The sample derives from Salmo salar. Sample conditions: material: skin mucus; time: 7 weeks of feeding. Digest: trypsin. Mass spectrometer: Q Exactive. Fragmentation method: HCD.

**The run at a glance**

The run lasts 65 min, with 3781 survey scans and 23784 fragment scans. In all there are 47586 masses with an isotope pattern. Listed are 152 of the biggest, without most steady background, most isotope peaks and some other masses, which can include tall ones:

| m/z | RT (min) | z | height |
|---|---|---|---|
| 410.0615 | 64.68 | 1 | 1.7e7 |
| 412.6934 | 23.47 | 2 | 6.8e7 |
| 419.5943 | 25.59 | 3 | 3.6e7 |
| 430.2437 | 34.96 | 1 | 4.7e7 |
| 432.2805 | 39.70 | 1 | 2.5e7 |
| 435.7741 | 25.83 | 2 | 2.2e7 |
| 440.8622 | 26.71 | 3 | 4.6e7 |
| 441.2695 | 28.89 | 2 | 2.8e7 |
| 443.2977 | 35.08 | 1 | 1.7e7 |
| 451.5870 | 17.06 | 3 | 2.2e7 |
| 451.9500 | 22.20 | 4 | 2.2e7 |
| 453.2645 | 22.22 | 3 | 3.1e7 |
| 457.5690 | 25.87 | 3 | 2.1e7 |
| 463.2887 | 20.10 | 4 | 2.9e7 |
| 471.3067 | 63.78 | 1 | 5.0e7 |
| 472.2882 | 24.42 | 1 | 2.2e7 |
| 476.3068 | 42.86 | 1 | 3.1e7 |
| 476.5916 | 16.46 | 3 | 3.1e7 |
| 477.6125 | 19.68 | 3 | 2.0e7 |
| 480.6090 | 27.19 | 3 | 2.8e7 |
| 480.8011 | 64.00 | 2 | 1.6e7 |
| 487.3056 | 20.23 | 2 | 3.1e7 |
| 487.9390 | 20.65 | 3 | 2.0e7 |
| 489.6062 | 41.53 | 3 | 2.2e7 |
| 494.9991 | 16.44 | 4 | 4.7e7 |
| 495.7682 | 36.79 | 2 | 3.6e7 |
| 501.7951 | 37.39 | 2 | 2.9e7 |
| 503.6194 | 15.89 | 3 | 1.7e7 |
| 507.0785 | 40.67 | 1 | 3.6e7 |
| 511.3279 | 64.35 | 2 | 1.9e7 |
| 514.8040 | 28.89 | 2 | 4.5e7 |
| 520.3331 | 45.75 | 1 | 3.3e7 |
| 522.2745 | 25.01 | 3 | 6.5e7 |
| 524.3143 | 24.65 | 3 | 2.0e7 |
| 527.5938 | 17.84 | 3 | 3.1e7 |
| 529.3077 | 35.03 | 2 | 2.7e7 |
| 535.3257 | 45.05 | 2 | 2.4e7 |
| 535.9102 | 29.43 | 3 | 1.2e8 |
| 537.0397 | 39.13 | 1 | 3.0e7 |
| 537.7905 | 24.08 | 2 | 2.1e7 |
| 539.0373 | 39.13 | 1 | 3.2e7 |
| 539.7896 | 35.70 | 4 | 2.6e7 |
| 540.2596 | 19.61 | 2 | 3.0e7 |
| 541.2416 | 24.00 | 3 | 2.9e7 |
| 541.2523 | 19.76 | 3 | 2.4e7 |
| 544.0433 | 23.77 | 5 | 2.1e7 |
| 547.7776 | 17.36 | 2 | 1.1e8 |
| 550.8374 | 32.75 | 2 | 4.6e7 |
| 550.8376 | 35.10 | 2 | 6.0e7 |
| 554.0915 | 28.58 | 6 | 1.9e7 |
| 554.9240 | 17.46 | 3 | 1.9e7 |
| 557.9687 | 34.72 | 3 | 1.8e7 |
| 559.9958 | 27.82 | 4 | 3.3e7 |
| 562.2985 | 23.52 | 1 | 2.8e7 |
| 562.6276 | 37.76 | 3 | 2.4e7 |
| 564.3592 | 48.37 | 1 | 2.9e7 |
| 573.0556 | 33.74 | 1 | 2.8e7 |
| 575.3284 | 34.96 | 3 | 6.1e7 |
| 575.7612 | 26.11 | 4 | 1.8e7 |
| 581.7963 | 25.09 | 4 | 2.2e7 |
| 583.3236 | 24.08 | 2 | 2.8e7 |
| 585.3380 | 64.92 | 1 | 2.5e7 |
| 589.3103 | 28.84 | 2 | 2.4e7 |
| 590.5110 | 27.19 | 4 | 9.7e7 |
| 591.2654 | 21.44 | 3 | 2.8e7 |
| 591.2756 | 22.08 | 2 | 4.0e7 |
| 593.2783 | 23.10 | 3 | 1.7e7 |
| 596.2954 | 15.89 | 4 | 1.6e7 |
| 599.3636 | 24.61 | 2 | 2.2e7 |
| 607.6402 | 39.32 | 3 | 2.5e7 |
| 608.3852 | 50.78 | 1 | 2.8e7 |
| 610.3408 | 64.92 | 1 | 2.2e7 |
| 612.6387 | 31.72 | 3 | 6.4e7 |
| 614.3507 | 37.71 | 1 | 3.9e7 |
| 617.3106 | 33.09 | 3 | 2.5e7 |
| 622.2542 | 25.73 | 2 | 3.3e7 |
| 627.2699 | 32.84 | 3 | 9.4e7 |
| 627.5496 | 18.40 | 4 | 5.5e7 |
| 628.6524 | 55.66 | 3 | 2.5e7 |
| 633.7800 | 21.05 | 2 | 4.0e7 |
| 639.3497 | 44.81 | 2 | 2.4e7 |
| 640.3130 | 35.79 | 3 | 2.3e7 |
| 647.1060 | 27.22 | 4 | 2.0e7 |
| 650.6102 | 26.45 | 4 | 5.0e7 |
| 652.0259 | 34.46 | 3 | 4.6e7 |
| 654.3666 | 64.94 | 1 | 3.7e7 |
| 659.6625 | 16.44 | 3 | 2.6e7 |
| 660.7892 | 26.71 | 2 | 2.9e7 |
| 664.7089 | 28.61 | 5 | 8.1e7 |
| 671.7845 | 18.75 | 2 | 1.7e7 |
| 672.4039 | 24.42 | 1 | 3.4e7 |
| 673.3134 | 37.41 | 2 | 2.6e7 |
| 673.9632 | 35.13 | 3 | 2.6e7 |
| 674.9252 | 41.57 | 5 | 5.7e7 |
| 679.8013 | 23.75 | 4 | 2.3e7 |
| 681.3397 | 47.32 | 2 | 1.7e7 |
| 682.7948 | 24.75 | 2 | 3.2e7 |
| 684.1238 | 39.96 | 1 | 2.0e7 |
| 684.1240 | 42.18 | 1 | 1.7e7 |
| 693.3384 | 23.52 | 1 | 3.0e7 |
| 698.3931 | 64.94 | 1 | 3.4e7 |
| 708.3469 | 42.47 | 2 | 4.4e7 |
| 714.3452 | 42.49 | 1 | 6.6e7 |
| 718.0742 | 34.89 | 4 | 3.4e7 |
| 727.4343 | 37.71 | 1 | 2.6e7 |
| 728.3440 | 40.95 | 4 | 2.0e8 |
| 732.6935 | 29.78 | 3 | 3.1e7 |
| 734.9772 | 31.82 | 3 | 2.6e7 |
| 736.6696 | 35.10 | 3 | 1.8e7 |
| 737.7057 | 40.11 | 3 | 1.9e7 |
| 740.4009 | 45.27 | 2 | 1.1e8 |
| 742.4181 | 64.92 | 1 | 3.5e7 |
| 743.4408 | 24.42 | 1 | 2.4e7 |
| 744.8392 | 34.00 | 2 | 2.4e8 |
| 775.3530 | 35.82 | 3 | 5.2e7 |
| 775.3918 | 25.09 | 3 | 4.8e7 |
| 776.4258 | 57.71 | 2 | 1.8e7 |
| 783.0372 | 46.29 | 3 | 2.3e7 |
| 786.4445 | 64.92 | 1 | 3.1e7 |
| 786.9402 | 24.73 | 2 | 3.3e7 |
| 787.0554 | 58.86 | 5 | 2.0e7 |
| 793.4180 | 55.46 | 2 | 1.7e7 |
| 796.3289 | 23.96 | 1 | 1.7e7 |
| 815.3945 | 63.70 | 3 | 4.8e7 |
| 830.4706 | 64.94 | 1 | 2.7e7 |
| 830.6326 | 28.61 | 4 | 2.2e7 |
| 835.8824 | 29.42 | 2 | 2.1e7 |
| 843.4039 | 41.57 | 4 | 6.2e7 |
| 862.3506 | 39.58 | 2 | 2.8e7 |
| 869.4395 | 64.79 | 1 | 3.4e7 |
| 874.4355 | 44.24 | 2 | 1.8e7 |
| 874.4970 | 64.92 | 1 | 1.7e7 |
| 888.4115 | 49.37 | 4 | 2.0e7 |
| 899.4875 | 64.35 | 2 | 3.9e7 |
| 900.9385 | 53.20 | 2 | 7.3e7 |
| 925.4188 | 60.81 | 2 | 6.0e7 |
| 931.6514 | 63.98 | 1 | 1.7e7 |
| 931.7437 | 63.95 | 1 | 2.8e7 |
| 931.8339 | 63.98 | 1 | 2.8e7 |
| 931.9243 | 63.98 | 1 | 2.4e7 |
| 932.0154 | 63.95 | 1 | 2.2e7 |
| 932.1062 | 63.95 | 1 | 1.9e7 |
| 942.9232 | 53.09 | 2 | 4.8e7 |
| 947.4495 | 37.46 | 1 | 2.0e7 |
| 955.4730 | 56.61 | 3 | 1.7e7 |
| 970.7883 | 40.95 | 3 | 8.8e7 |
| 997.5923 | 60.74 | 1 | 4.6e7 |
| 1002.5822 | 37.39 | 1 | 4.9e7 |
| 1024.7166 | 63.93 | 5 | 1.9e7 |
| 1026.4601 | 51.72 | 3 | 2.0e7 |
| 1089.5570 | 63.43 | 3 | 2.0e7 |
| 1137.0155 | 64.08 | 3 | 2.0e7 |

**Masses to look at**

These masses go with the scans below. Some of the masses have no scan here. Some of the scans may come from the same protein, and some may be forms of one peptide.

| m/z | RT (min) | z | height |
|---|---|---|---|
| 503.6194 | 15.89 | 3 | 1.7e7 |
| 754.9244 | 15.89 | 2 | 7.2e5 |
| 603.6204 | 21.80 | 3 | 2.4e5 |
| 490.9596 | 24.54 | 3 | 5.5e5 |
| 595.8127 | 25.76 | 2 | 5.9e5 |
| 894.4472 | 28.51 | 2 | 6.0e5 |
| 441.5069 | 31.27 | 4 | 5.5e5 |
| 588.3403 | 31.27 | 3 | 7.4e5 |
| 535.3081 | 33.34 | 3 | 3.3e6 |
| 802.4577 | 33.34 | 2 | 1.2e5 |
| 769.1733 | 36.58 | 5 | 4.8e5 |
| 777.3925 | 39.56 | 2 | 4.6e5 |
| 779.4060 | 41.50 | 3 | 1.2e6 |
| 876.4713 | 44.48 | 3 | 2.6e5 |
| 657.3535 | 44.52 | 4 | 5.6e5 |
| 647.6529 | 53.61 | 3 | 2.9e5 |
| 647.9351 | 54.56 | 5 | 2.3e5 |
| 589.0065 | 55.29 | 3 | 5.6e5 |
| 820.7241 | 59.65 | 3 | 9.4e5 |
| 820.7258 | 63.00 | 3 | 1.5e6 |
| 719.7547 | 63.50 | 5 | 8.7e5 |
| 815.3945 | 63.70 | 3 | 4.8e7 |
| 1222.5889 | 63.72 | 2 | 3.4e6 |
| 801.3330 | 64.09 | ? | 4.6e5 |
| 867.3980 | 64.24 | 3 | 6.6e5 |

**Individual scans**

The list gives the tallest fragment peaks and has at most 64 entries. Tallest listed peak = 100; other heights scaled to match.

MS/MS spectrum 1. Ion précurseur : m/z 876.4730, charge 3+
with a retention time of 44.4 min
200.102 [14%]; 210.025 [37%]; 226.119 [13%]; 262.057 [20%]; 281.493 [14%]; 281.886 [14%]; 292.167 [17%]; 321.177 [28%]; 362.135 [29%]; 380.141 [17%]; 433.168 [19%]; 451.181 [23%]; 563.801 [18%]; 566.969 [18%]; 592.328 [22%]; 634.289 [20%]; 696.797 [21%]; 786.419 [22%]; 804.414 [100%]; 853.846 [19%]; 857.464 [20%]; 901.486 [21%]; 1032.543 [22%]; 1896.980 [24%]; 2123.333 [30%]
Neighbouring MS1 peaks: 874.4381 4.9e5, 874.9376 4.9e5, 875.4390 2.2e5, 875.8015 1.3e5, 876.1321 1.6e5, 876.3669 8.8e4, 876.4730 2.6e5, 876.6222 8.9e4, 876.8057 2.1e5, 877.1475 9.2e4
Possible peptides:
* ESYAIYVYKVLKQVHPDTGISSK picked at isotope +2 [0.60]
Protein: Histone H2B (LOC123725501, A0ABM3CL84), if the peptide is right
Matched peaks: 321.177 (y3) | 362.135 (b3-H2O) | 380.141 (b3) | 433.168 (b4-H2O) | 451.181 (b4) | 592.328 (y6) | 804.414 (y8)

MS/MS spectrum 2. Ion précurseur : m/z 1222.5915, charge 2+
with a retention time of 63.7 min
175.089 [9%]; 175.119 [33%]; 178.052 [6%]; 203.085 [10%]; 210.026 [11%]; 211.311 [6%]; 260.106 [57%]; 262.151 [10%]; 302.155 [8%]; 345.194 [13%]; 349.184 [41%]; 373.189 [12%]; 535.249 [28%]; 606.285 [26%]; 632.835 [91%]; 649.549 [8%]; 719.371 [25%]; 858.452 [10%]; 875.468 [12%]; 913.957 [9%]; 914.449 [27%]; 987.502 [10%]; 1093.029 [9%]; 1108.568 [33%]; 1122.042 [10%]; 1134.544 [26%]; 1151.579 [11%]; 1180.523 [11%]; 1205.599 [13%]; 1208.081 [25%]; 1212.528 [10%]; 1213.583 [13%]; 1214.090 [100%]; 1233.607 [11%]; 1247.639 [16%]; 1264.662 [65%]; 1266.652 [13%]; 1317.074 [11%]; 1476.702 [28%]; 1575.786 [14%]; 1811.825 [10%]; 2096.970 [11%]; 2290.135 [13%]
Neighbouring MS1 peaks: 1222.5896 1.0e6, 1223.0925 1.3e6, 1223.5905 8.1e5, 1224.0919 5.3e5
Possible peptides:
* AMGIMNSFVNDIFERIAGESSR [0.99]
Protein: Histone H2B (LOC123725501, A0ABM3CL84)
Matched peaks: 175.089 (a2) | 175.119 (y1) | 203.085 (b2) | 260.106 (b3) | 262.151 (y2) | 302.155 (int MGI) | 345.194 (a4) | 349.184 (y3) | 373.189 (b4) | 535.249 (y5) | 606.285 (y6) | 632.835 (y11 2+) | 719.371 (y7) | 858.452 (y8-NH3) | 875.468 (y8) | 913.957 (y16 2+) | 1093.029 (y19 2+) | 1134.544 (y10-NH3) | 1151.579 (y10) | 1180.523 (b11) | 1213.583 (parent-H2O 2+) | 1247.639 (y11-NH3) | 1264.662 (y11) | 1476.702 (y13-NH3) | 1575.786 (y14-NH3)

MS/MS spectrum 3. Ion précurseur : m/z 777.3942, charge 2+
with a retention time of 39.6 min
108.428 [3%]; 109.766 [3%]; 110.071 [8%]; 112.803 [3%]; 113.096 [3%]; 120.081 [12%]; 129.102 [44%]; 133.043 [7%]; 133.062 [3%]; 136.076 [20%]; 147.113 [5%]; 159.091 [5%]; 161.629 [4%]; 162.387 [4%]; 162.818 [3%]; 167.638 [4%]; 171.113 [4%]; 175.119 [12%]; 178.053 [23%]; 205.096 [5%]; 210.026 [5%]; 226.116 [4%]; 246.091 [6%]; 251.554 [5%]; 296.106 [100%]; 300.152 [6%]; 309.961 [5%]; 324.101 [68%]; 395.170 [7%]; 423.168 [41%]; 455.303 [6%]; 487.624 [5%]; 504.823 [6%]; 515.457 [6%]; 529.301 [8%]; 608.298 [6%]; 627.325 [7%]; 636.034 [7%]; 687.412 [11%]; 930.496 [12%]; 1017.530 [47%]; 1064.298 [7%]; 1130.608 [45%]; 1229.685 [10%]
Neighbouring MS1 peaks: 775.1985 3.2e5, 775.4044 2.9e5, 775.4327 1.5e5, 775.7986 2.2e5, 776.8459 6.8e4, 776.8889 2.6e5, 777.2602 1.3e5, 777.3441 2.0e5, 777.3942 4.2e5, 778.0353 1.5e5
Possible peptides:
* C(cam)YVLSQDLTINAR picked at isotope +1 [0.99]
Protein: Integrin alpha-6 (LOC106569499, A0ABM3CUM0)
Matched peaks: 133.043 (a1) | 136.076 (Imm-Y) | 175.119 (y1) | 296.106 (a2) | 324.101 (b2) | 395.170 (a3) | 423.168 (b3) | 687.412 (y6) | 930.496 (y8) | 1017.530 (y9) | 1130.608 (y10) | 1229.685 (y11)

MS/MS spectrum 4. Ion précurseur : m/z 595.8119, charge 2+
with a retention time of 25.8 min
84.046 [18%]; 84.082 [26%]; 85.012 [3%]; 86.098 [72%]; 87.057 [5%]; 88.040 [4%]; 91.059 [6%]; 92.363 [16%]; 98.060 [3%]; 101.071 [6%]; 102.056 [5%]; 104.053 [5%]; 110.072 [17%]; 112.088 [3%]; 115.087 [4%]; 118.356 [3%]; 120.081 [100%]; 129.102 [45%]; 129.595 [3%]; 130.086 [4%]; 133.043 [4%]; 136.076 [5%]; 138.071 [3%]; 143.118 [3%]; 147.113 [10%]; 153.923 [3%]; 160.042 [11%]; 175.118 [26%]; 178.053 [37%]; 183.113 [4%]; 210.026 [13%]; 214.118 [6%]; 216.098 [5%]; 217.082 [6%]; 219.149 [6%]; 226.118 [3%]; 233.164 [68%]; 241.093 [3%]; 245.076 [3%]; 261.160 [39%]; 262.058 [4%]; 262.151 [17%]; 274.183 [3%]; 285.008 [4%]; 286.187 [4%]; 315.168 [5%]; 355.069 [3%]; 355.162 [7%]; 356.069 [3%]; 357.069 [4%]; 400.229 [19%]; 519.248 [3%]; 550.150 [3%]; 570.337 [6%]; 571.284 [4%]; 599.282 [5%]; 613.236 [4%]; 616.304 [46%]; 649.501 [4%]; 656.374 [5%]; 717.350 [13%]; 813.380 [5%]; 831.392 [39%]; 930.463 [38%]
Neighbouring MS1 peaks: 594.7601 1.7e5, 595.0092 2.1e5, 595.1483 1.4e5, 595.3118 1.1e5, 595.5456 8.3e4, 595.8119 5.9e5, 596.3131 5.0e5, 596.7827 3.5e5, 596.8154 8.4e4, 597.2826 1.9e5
Possible peptides:
* LFVNTPQESR [0.99]
Protein: Integrin alpha-6 (LOC106569499, A0ABM3CUM0)
Matched peaks: 84.046 (Imm-E-H2O) | 86.098 (Imm-L/I) | 87.057 (Imm-N) | 101.071 (Imm-Q) | 102.056 (Imm-E) | 112.088 (Imm-R-NH3) | 120.081 (Imm-F) | 175.118 (y1) | 214.118 (int VN) | 216.098 (int NT) | 217.082 (int ES) | 226.118 (int PQ) | 233.164 (a2) | 261.160 (b2) | 262.151 (y2) | 315.168 (int VNT) | 355.162 (int PQE) | 519.248 (y4) | 599.282 (y5-NH3) | 616.304 (y5) | 717.350 (y6) | 813.380 (y7-H2O) | 831.392 (y7) | 930.463 (y8)

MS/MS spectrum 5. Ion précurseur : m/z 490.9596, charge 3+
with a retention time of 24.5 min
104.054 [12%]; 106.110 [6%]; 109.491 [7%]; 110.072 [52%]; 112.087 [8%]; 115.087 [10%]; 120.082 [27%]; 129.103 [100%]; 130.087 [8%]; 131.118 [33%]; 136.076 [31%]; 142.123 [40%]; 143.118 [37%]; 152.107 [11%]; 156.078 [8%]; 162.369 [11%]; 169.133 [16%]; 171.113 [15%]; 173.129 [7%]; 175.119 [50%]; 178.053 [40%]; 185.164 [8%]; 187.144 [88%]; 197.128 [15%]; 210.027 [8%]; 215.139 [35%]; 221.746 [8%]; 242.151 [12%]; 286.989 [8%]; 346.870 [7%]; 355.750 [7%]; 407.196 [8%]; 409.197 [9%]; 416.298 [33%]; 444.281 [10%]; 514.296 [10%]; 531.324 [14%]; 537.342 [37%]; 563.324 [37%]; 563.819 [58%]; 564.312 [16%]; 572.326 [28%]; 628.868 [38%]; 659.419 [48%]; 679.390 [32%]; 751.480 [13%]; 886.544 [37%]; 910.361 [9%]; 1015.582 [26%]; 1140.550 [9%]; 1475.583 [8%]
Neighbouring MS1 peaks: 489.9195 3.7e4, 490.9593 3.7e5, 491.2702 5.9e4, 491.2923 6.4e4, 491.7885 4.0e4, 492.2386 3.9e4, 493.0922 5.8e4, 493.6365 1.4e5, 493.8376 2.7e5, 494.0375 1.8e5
Possible peptides:
* LTLQENIKDKLR [0.99]
Protein: Integrin alpha-6 (LOC106569499, A0ABM3CUM0)
Matched peaks: 112.087 (Imm-R-NH3) | 175.119 (y1) | 187.144 (a2) | 197.128 (b2-H2O) | 215.139 (b2) | 242.151 (int LQ) | 416.298 (y3) | 514.296 (y4-NH3) | 531.324 (y4) | 563.324 (y9-H2O 2+) | 563.819 (y9-NH3 2+) | 572.326 (y9 2+) | 628.868 (y10 2+) | 659.419 (y5) | 679.390 (y11 2+) | 886.544 (y7) | 1015.582 (y8)

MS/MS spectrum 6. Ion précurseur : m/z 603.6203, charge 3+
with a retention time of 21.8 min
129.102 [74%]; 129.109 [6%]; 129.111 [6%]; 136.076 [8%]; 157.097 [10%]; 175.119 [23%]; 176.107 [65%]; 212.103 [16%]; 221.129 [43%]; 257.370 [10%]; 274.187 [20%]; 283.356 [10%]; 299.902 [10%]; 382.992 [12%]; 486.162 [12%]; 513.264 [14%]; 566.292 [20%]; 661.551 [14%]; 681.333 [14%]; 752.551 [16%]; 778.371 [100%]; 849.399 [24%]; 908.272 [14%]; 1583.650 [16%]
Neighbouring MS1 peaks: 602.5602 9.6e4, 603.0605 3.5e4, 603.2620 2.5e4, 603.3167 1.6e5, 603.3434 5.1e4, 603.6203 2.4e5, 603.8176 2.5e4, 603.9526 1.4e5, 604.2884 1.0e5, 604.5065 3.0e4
Possible peptides:
* FTPNEENKAPDYEVR [0.90]
Protein: Heme-binding protein 2 (hebp2, A0A1S3S9X7)
Matched peaks: 136.076 (Imm-Y) | 175.119 (y1) | 212.103 (int PN) | 221.129 (a2) | 274.187 (y2) | 566.292 (y4) | 778.371 (y6) | 849.399 (y7)

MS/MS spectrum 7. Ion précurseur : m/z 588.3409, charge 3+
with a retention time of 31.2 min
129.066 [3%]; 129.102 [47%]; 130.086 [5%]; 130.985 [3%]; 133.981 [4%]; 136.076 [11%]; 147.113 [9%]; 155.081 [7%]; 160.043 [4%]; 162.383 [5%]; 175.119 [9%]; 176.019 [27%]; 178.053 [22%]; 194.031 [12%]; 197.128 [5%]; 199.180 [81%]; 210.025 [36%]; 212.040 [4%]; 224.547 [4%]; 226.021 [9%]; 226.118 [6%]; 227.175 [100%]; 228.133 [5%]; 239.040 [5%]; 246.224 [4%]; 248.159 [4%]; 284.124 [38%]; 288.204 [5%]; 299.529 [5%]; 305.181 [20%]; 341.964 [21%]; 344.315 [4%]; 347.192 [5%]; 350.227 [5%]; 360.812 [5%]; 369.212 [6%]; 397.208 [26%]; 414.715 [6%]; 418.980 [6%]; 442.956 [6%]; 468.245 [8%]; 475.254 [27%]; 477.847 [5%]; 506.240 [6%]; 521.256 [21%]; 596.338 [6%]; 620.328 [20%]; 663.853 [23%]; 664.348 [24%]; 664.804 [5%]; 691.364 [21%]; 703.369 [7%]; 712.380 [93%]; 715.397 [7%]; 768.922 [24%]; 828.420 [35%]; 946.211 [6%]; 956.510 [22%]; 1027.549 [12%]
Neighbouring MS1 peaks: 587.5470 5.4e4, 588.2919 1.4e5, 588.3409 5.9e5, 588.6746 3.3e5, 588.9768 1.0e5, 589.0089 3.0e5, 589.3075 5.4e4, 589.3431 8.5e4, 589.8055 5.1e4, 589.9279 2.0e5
Possible peptides:
* LLLPGELAKHAVSEGTK [0.99]
Protein: Histone H2B (LOC123725501, A0ABM3CL84)
Matched peaks: 129.102 (y1-H2O) | 130.086 (y1-NH3) | 147.113 (y1) | 155.081 (int PG) | 199.180 (a2) | 227.175 (b2) | 248.159 (y2) | 284.124 (int PGE) | 305.181 (y3) | 397.208 (int LPGE) | 414.715 (y8 2+) | 468.245 (int PGELA) | 475.254 (y14 3+) | 521.256 (y5) | 596.338 (int PGELAK) | 620.328 (y6) | 663.853 (y13 2+) | 691.364 (y7) | 703.369 (y14-H2O 2+) | 712.380 (y14 2+) | 768.922 (y15 2+) | 828.420 (y8) | 956.510 (y9) | 1027.549 (y10)

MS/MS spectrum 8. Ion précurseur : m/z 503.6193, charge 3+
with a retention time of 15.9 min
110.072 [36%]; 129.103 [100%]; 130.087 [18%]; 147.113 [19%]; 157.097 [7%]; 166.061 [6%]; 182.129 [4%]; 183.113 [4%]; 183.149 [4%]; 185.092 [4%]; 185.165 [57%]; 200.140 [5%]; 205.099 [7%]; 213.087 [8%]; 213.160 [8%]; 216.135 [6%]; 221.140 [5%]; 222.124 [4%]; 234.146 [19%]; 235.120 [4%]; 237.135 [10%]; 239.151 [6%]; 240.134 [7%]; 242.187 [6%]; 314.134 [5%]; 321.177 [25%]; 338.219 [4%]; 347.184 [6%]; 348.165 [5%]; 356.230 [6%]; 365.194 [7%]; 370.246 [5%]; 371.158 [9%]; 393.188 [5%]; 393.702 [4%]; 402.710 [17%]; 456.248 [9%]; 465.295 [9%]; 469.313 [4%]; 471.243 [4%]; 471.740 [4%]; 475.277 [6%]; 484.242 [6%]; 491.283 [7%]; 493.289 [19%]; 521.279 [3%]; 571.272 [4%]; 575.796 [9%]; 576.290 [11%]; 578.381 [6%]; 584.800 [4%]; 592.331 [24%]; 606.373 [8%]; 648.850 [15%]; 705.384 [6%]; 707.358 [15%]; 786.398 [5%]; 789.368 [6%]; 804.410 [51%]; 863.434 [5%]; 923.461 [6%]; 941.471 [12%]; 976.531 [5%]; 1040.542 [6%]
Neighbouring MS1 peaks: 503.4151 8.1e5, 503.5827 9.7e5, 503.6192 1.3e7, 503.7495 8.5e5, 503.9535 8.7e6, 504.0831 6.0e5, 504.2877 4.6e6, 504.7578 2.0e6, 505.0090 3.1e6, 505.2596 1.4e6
Possible peptides:
* VLKQVHPDTGISSK [0.99]
Protein: Histone H2B (LOC123725501, A0ABM3CL84)
Matched peaks: 110.072 (Imm-H) | 129.103 (y1-H2O) | 130.087 (y1-NH3) | 147.113 (y1) | 185.092 (int PD-CO) | 185.165 (a2) | 213.087 (int PD) | 213.160 (b2) | 216.135 (y2-H2O) | 234.146 (y2) | 235.120 (int HP) | 237.135 (int VH) | 242.187 (int LK) | 314.134 (int PDT) | 321.177 (y3) | 356.230 (int KQV) | 365.194 (int QVH) | 370.246 (int LKQ) | 371.158 (int PDTG) | 393.702 (y8-H2O 2+) | 402.710 (y8 2+) | 469.313 (b4) | 471.243 (y9 2+) | 471.740 (y9 2+ isotope) | 484.242 (int PDTGI) | 491.283 (y5) | 493.289 (int KQVH) | 571.272 (int PDTGIS) | 575.796 (y11-H2O 2+) | 576.290 (y11-NH3 2+) | 584.800 (y11 2+) | 592.331 (y6) | 648.850 (y12 2+) | 705.384 (y13 2+) | 707.358 (y7) | 786.398 (y8-H2O) | 804.410 (y8) | 923.461 (y9-H2O) | 941.471 (y9) | 1040.542 (y10)

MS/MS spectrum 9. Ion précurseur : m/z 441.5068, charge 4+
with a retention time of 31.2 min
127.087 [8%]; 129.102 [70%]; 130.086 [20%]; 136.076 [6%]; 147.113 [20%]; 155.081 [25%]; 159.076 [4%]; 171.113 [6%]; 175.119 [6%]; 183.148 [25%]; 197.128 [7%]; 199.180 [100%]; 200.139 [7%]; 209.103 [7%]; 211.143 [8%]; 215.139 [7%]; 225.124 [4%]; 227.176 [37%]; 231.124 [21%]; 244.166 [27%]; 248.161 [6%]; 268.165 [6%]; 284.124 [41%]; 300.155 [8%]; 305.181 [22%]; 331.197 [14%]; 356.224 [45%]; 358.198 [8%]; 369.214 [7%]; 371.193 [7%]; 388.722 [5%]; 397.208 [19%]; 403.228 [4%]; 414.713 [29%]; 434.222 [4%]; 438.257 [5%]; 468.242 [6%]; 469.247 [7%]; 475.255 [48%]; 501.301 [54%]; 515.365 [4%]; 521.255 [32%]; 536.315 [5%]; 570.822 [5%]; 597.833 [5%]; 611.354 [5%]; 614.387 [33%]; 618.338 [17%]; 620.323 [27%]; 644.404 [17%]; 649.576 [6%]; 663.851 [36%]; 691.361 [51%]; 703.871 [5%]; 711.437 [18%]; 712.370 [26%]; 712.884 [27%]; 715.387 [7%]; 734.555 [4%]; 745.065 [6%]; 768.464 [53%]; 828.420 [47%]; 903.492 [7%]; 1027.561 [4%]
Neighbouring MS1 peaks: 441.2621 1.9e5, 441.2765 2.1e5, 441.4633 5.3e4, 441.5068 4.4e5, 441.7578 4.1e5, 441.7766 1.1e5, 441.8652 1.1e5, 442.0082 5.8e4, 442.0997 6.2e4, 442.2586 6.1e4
Same neutral mass as scan 7, at another charge and at about the same time. Shared peaks include that scan's y6, y7, y8, y8 2+, y10, y13 2+, y14 2+ and y14 3+.
Possible peptides:
* LLLPGELAKHAVSEGTK [0.99]
Protein: Histone H2B (LOC123725501, A0ABM3CL84)
Matched peaks: 127.087 (int PG-CO) | 129.102 (y1-H2O) | 130.086 (y1-NH3) | 147.113 (y1) | 155.081 (int PG) | 159.076 (int GT) | 171.113 (int AV) | 183.148 (int LP-CO) | 199.180 (a2) | 200.139 (int AK) | 209.103 (y4-NH3 2+) | 211.143 (int LP) | 227.176 (b2) | 248.161 (y2) | 268.165 (int LPG) | 284.124 (int PGE) | 300.155 (int GEL) | 305.181 (y3) | 371.193 (int GELA) | 397.208 (int LPGE) | 414.713 (y8 2+) | 434.222 (y4) | 468.242 (int PGELA) | 475.255 (y14 3+) | 521.255 (y5) | 570.822 (y11 2+) | 620.323 (y6) | 663.851 (y13 2+) | 691.361 (y7) | 703.871 (y14-NH3 2+) | 712.370 (y14 2+) | 828.420 (y8) | 1027.561 (y10)

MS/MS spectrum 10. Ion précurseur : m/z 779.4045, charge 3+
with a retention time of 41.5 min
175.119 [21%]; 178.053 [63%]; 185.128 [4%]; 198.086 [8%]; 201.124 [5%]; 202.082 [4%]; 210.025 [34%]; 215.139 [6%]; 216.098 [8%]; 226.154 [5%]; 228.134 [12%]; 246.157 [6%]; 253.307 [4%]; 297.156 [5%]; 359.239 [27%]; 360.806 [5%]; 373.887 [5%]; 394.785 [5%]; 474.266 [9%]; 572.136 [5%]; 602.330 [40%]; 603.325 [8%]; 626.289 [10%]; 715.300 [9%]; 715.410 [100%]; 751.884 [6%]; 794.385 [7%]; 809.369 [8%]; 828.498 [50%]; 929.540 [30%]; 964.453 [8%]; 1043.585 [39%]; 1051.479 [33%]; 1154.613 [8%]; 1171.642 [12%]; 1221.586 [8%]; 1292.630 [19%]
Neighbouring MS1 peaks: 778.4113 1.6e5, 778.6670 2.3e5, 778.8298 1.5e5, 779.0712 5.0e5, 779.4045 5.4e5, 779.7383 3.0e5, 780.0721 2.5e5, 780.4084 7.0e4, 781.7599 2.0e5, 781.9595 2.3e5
Possible peptides:
* INSSSHPAQELGANTILQDIAR picked at isotope +1 [0.99]
Protein: Uncharacterized protein isoform X2 (LOC106584198, A0ABM3DTE9)
Matched peaks: 175.119 (y1) | 185.128 (int IA) | 198.086 (int NT-H2O) | 202.082 (int NS) | 215.139 (int TI) | 216.098 (int NT) | 228.134 (b2) | 246.157 (y2) | 297.156 (b3-H2O) | 359.239 (y3) | 474.266 (y4) | 602.330 (y5) | 626.289 (b6) | 715.410 (y6) | 794.385 (b8) | 828.498 (y7) | 929.540 (y8) | 1043.585 (y9) | 1051.479 (b10) | 1154.613 (y11-NH3) | 1171.642 (y11) | 1221.586 (b12) | 1292.630 (b13)

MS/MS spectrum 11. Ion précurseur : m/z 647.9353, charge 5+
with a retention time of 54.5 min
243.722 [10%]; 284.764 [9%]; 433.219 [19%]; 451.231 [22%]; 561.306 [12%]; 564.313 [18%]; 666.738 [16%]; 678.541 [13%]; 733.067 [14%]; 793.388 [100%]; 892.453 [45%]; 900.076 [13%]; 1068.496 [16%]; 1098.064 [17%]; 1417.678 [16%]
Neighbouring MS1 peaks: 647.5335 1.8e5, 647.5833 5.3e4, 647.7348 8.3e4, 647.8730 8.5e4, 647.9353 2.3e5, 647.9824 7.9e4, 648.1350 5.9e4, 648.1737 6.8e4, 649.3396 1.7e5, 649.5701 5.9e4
Possible peptides:
* VLKQVHPDTGISSKAMGIMNSFVNDIFER picked at isotope +2 [0.60]
Protein: Histone H2B (LOC123725501, A0ABM3CL84), if the peptide is right
Matched peaks: 433.219 (y3-H2O) | 451.231 (y3) | 564.313 (y4) | 793.388 (y6) | 892.453 (y7) | 1098.064 (b21 2+)

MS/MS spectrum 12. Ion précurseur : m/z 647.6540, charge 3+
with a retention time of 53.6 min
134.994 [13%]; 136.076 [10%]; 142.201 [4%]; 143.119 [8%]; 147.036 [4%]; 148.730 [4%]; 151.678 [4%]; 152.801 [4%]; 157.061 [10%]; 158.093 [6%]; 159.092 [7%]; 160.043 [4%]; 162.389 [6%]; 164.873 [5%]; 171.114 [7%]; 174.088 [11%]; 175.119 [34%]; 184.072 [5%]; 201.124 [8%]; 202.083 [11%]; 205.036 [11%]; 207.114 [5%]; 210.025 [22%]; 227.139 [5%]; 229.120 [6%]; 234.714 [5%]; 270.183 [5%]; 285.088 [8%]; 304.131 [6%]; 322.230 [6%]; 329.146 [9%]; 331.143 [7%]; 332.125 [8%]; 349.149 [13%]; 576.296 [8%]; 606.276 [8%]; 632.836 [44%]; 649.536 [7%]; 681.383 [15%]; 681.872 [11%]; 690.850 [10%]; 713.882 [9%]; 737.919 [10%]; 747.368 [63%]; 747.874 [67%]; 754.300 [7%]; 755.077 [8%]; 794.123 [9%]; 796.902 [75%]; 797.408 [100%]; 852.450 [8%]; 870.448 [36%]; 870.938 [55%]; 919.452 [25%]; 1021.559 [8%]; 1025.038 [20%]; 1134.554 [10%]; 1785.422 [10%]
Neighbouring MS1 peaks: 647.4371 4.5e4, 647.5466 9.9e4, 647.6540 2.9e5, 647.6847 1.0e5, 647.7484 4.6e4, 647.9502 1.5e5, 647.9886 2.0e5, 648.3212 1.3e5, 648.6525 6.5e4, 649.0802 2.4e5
Against scan 2, this peptide measures about 503.23 Da lighter. The peaks in common include scan 2's y1, y6 and y11 2+.
Possible peptides:
* NSFVNDIFERIAGESSR [0.99]
Protein: Histone H2B (LOC123725501, A0ABM3CL84)
Matched peaks: 158.093 (y1-NH3) | 174.088 (a2) | 175.119 (y1) | 184.072 (b2-H2O) | 202.083 (b2) | 329.146 (int VND) | 331.143 (b3-H2O) | 332.125 (b3-NH3) | 349.149 (b3) | 576.296 (y10 2+) | 606.276 (y6) | 632.836 (y11 2+) | 747.368 (y13 2+) | 747.874 (y13 2+ isotope) | 796.902 (b14 2+) | 797.408 (b14 2+ isotope) | 870.448 (y15 2+) | 1134.554 (y10-NH3)

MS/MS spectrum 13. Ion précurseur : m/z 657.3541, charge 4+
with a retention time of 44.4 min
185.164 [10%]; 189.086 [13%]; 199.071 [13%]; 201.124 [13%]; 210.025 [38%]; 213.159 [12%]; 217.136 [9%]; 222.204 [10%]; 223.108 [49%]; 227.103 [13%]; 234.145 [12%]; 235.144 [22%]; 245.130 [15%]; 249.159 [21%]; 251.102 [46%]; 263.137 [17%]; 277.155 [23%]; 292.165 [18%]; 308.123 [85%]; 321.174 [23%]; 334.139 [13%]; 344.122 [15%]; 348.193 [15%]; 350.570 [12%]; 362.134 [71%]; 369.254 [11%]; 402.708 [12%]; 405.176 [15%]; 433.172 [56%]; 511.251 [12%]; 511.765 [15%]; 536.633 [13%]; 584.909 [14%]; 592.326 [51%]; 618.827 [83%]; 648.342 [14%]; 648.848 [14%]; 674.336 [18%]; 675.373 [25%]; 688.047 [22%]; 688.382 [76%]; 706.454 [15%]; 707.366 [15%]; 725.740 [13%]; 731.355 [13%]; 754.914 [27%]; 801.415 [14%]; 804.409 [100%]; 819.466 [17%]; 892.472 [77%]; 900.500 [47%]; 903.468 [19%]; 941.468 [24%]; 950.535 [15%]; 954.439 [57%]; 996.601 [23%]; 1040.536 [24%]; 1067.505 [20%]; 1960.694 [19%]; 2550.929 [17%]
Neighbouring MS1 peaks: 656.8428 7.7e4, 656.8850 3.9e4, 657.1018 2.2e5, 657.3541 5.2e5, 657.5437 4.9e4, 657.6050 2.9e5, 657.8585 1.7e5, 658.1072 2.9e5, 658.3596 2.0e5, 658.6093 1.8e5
Possible peptides:
* ESYAIYVYKVLKQVHPDTGISSK picked at isotope +1 [0.99]
Protein: Histone H2B (LOC123725501, A0ABM3CL84)
Matched peaks: 189.086 (a2) | 199.071 (b2-H2O) | 234.145 (y2) | 321.174 (y3) | 348.193 (int YAI) | 362.134 (b3-H2O) | 402.708 (y8 2+) | 433.172 (b4-H2O) | 511.251 (int YAIY) | 511.765 (y10-H2O 2+) | 592.326 (y6) | 648.848 (y12 2+) | 688.047 (y18 3+) | 688.382 (y18 3+ isotope) | 707.366 (y7) | 725.740 (y19 3+) | 754.914 (y14 2+) | 804.409 (y8) | 900.500 (y16 2+) | 941.468 (y9) | 1040.536 (y10)

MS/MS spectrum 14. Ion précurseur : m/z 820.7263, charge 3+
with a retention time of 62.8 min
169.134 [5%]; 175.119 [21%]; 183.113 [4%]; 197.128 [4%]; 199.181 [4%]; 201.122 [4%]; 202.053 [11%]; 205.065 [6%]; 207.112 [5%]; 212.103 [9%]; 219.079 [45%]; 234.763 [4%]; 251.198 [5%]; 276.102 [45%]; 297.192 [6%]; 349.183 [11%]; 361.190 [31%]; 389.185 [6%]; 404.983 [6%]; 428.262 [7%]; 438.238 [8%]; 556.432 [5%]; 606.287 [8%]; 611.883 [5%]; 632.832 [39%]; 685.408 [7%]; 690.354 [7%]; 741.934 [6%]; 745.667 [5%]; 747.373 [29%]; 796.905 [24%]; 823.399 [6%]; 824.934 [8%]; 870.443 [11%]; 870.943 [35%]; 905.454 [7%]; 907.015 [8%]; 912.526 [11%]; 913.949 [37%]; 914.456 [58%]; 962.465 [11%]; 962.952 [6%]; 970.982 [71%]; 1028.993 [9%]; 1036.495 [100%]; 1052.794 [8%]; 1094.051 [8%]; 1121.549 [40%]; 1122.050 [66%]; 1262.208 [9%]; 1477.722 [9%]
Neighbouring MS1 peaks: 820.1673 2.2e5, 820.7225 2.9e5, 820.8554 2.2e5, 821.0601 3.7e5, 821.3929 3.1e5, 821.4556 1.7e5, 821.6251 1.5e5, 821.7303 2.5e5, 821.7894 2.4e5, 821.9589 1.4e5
Compared with scan 2, this peptide measures about 15.99 Da heavier. Recurring here: that scan's y1, y3, y6, y11 2+ and y16 2+. Moved by the same mass: that scan's b2 to 219.079, b3 to 276.102, b4 to 389.185.
Possible peptides:
* AM(ox)GIMNSFVNDIFERIAGESSR [0.99]
Protein: Histone H2B (LOC123725501, A0ABM3CL84)
Matched peaks: 175.119 (y1) | 205.065 (int M(ox)G) | 212.103 (b3-CH4SO) | 219.079 (b2) | 276.102 (b3) | 349.183 (y3) | 361.190 (a4) | 389.185 (b4) | 438.238 (y8 2+) | 606.287 (y6) | 632.832 (y11 2+) | 690.354 (y12 2+) | 747.373 (y13 2+) | 796.905 (y14 2+) | 870.443 (y15 2+) | 905.454 (y16-NH3 2+) | 913.949 (y16 2+) | 914.456 (y16 2+ isotope) | 962.465 (y17-NH3 2+) | 970.982 (y17 2+) | 1036.495 (y18 2+) | 1121.549 (y20 2+) | 1122.050 (y20 2+ isotope)

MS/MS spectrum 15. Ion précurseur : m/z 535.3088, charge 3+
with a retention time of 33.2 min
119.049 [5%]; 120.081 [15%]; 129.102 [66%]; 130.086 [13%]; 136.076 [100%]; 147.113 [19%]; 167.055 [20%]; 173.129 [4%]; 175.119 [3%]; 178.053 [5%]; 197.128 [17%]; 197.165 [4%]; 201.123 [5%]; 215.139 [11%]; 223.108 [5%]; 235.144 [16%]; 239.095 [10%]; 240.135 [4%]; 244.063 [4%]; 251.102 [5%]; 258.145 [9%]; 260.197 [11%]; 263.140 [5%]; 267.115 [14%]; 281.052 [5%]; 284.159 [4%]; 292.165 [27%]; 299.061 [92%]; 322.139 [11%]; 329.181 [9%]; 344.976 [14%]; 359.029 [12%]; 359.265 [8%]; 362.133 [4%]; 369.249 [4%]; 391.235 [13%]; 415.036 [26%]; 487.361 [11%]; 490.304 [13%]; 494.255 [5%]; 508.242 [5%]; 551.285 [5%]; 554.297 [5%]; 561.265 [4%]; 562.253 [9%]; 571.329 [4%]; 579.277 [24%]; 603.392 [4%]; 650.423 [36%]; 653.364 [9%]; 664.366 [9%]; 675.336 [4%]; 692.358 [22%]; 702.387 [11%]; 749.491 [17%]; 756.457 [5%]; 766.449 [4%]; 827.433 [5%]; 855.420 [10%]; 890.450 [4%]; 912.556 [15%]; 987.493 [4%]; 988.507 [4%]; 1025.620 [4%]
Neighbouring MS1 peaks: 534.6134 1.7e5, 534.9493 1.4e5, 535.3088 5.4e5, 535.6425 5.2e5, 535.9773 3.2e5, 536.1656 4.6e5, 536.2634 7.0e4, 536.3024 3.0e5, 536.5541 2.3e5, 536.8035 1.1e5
Possible peptides:
* KESYAIYVYKVLK [0.99]
Protein: Histone H2B (LOC123725501, A0ABM3CL84)
Matched peaks: 129.102 (y1-H2O) | 130.086 (y1-NH3) | 136.076 (Imm-Y) | 147.113 (y1) | 240.135 (b2-H2O) | 258.145 (b2) | 260.197 (y2) | 322.139 (int SYA) | 359.265 (y3) | 391.235 (int VYK) | 487.361 (y4) | 490.304 (int VYKV) | 508.242 (b4) | 551.285 (a5) | 554.297 (int YVYK) | 561.265 (b5-H2O) | 562.253 (b5-NH3) | 579.277 (b5) | 650.423 (y5) | 664.366 (a6) | 675.336 (b6-NH3) | 692.358 (b6) | 749.491 (y6) | 827.433 (a7) | 855.420 (b7) | 912.556 (y7)

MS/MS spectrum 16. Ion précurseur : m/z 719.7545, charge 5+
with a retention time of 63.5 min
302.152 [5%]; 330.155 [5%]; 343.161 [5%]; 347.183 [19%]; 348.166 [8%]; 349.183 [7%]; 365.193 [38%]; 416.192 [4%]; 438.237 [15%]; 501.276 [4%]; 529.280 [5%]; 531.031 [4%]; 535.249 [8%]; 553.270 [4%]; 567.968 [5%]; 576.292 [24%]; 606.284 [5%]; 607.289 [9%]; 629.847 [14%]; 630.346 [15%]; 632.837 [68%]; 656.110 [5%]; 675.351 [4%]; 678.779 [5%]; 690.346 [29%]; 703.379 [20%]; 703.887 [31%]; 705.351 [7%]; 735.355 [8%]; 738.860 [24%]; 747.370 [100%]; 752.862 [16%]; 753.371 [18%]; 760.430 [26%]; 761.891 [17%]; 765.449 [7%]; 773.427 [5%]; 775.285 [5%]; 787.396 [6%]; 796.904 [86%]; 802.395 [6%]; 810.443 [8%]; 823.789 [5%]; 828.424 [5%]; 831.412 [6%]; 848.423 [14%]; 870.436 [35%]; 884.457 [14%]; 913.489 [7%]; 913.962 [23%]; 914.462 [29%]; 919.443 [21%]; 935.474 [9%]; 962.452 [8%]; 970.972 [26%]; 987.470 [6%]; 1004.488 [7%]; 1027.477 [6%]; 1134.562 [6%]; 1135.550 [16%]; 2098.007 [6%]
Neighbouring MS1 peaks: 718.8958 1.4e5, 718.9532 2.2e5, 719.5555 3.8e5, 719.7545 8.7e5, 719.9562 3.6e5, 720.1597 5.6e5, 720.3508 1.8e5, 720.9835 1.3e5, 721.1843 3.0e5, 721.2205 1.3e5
Possible peptides:
* QVHPDTGISSKAMGIMNSFVNDIFERIAGESSR picked at isotope +1 [0.98]
Protein: Histone H2B (LOC123725501, A0ABM3CL84)
Matched peaks: 302.152 (int MGI) | 343.161 (int NDI) | 347.183 (b3-H2O) | 348.166 (b3-NH3) | 349.183 (y3) | 365.193 (b3) | 438.237 (y8 2+) | 535.249 (y5) | 576.292 (y10 2+) | 606.284 (y6) | 607.289 (y6 isotope) | 632.837 (y11 2+) | 690.346 (y12 2+) | 705.351 (b14 2+) | 735.355 (b7) | 738.860 (y13-NH3 2+) | 747.370 (y13 2+) | 753.371 (b15-NH3 2+) | 761.891 (b15 2+) | 796.904 (y14 2+) | 831.412 (b8-NH3) | 848.423 (b8) | 870.436 (y15 2+) | 913.962 (y16 2+) | 914.462 (y16 2+ isotope) | 919.443 (b18-NH3 2+) | 935.474 (b9) | 962.452 (y17-NH3 2+) | 970.972 (y17 2+) | 987.470 (y9-NH3) | 1004.488 (b10-H2O) | 1027.477 (y18-H2O 2+) | 1134.562 (y10-NH3)

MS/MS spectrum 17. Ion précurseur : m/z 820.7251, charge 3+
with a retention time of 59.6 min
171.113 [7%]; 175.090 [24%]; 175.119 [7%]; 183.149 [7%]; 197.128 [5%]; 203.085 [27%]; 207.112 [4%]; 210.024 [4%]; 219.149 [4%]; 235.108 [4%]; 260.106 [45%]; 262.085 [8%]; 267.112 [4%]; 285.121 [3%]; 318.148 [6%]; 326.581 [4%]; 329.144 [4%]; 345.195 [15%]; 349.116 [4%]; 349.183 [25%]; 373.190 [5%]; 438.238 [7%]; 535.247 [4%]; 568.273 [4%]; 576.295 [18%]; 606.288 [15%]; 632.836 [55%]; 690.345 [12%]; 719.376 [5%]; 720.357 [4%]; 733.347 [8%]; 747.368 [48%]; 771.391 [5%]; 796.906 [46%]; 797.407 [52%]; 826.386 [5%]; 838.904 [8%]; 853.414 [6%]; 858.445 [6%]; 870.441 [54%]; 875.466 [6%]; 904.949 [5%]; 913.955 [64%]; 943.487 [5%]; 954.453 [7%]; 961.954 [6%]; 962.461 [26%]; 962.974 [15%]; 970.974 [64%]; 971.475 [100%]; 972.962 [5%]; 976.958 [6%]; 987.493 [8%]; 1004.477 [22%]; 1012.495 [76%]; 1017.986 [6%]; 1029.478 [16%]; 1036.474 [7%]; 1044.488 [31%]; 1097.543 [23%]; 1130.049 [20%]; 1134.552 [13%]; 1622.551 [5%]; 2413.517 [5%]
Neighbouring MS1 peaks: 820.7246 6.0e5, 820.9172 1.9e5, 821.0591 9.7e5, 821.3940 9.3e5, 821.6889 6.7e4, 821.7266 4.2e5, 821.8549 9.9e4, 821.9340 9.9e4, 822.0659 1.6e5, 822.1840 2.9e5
The same precursor as scan 14, but 3 min earlier. A modification may sit on another residue here, which would move the fragments between the two sites. Recurring here: that scan's y8 2+, y11 2+, y12 2+, y13 2+, y14 2+, y15 2+, y16 2+ and y17 2+.
Possible peptides:
* AMGIM(ox)NSFVNDIFERIAGESSR [0.99]
Protein: Histone H2B (LOC123725501, A0ABM3CL84)
Matched peaks: 171.113 (int GI) | 175.090 (a2) | 175.119 (y1) | 203.085 (b2) | 207.112 (int SF-CO) | 235.108 (int SF) | 260.106 (b3) | 262.085 (int M(ox)N) | 318.148 (int GIM(ox)) | 329.144 (int VND) | 345.195 (a4) | 349.116 (int M(ox)NS) | 349.183 (y3) | 373.190 (b4) | 438.238 (y8 2+) | 535.247 (y5) | 576.295 (y10 2+) | 606.288 (y6) | 632.836 (y11 2+) | 690.345 (y12 2+) | 719.376 (y7) | 747.368 (y13 2+) | 796.906 (y14 2+) | 797.407 (y14 2+ isotope) | 858.445 (y8-NH3) | 870.441 (y15 2+) | 875.466 (y8) | 904.949 (y16-H2O 2+) | 913.955 (y16 2+) | 954.453 (b17-H2O 2+) | 962.461 (y17-NH3 2+) | 970.974 (y17 2+) | 971.475 (y17 2+ isotope) | 987.493 (y9-NH3) | 1012.495 (y18-CH4SO 2+) | 1044.488 (y18 2+) | 1134.552 (y10-NH3)

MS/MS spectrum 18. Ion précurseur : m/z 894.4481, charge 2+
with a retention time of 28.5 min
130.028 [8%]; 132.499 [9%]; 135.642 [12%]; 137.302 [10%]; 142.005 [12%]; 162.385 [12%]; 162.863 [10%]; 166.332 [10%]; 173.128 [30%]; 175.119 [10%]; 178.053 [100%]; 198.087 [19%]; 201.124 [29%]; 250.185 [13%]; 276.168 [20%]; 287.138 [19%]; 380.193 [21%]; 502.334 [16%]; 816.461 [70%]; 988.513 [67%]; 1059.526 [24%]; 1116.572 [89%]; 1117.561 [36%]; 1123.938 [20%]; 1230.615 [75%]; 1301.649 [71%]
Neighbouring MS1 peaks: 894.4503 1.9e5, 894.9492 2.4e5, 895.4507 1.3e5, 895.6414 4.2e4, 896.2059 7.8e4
Possible peptides:
* SLAGSAANGAGDQGELITR [0.99]
Protein: Uncharacterized protein isoform X2 (LOC106584198, A0ABM3DTE9)
Matched peaks: 173.128 (a2) | 175.119 (y1) | 201.124 (b2) | 276.168 (y2) | 287.138 (int AGSA) | 502.334 (y4) | 816.461 (y7) | 988.513 (y9) | 1116.572 (y11) | 1230.615 (y12) | 1301.649 (y13)

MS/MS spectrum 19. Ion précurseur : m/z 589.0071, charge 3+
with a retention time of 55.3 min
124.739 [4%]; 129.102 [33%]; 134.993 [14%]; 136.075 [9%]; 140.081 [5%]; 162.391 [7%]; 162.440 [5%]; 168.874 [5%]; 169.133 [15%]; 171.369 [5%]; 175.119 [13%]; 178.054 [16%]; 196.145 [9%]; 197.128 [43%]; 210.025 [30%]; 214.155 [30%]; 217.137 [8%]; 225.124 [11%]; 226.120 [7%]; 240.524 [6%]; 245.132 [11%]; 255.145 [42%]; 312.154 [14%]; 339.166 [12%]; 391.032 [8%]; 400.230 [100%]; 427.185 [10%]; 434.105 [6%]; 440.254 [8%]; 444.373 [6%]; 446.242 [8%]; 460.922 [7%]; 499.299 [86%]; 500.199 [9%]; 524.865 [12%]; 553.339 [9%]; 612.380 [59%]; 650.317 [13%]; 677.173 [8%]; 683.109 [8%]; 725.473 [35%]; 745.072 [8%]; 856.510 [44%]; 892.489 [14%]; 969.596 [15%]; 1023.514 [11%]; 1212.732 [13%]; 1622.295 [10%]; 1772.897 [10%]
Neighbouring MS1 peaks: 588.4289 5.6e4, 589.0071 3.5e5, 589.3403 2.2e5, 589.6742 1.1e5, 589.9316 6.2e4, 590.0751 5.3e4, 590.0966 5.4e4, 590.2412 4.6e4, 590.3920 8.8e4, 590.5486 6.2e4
Possible peptides:
* QLDPVDKIMLLVGAPR [0.99]
Protein: Integrin alpha-6 (LOC106569499, A0ABM3CUM0)
Matched peaks: 169.133 (int PV-CO) | 175.119 (y1) | 197.128 (int PV) | 214.155 (a2) | 217.137 (int IM-CO) | 225.124 (b2-NH3) | 226.120 (int GAP) | 245.132 (int IM) | 255.145 (y2-NH3) | 312.154 (int DPV) | 339.166 (b3-H2O) | 400.230 (y4) | 427.185 (int DPVD) | 440.254 (int PVDK) | 499.299 (y5) | 553.339 (int PVDKI) | 612.380 (y6) | 650.317 (b6-H2O) | 725.473 (y7) | 856.510 (y8) | 892.489 (b8-NH3) | 969.596 (y9) | 1023.514 (b9-NH3)

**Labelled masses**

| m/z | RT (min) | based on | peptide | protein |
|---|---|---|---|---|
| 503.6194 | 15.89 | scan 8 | VLKQVHPDTGISSK | Histone H2B (A0ABM3CL84) |
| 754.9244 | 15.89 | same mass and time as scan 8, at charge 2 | VLKQVHPDTGISSK | Histone H2B (A0ABM3CL84) |
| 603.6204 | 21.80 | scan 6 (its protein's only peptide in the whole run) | FTPNEENKAPDYEVR | hebp2 (rests on one peptide) |
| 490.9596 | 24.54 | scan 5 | LTLQENIKDKLR | Integrin alpha-6 (A0ABM3CUM0) |
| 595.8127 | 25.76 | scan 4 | LFVNTPQESR | Integrin alpha-6 (A0ABM3CUM0) |
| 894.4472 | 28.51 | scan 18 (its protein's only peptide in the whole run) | SLAGSAANGAGDQGELITR | Uncharacterized protein isoform X2 (A0ABM3DTE9) (rests on one peptide) |
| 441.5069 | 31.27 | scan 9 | LLLPGELAKHAVSEGTK | Histone H2B (A0ABM3CL84) |
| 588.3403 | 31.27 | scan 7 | LLLPGELAKHAVSEGTK | Histone H2B (A0ABM3CL84) |
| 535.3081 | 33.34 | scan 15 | KESYAIYVYKVLK | Histone H2B (A0ABM3CL84) |
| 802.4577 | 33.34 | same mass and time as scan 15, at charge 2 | KESYAIYVYKVLK | Histone H2B (A0ABM3CL84) |
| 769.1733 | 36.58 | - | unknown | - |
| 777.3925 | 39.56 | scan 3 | C(cam)YVLSQDLTINAR picked at isotope +1 | Integrin alpha-6 (A0ABM3CUM0) |
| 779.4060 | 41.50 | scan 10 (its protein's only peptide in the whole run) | INSSSHPAQELGANTILQDIAR picked at isotope +1 | Uncharacterized protein isoform X2 (A0ABM3DTE9) (rests on one peptide) |
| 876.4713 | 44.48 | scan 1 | ESYAIYVYKVLKQVHPDTGISSK picked at isotope +2 (uncertain) | Histone H2B (A0ABM3CL84), if the peptide is right |
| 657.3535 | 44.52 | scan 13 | ESYAIYVYKVLKQVHPDTGISSK picked at isotope +1 | Histone H2B (A0ABM3CL84) |
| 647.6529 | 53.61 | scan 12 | NSFVNDIFERIAGESSR | Histone H2B (A0ABM3CL84) |
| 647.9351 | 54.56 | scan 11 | VLKQVHPDTGISSKAMGIMNSFVNDIFER picked at isotope +2 (uncertain) | Histone H2B (A0ABM3CL84), if the peptide is right |
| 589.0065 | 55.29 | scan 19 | QLDPVDKIMLLVGAPR | Integrin alpha-6 (A0ABM3CUM0) |
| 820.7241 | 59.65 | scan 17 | AMGIM(ox)NSFVNDIFERIAGESSR | Histone H2B (A0ABM3CL84) |
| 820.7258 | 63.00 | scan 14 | AM(ox)GIMNSFVNDIFERIAGESSR | Histone H2B (A0ABM3CL84) |
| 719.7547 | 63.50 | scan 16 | QVHPDTGISSKAMGIMNSFVNDIFERIAGESSR picked at isotope +1 | Histone H2B (A0ABM3CL84) |
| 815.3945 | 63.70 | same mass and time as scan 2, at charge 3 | AMGIMNSFVNDIFERIAGESSR | Histone H2B (A0ABM3CL84) |
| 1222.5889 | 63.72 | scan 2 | AMGIMNSFVNDIFERIAGESSR | Histone H2B (A0ABM3CL84) |
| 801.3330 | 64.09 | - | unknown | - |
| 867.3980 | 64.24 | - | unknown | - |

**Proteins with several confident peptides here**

- Scans 2, 7, 8, 9, 12, 13, 14, 15, 16 and 17: 7 peptides of Histone H2B (LOC123725501, A0ABM3CL84). These scans cover residues 33-78 and 99-115 of its 124 residues. Scans 1 and 11 may belong here too.
- Scans 3, 4, 5 and 19: 4 peptides of Integrin alpha-6 (LOC106569499, A0ABM3CUM0). These scans cover residues 53-68, 138-147, 153-165 and 574-585 of its 1058 residues.
- Scans 10 and 18: 2 peptides of Uncharacterized protein isoform X2 (LOC106584198, A0ABM3DTE9). These scans cover residues 488-509 and 517-535 of its 731 residues.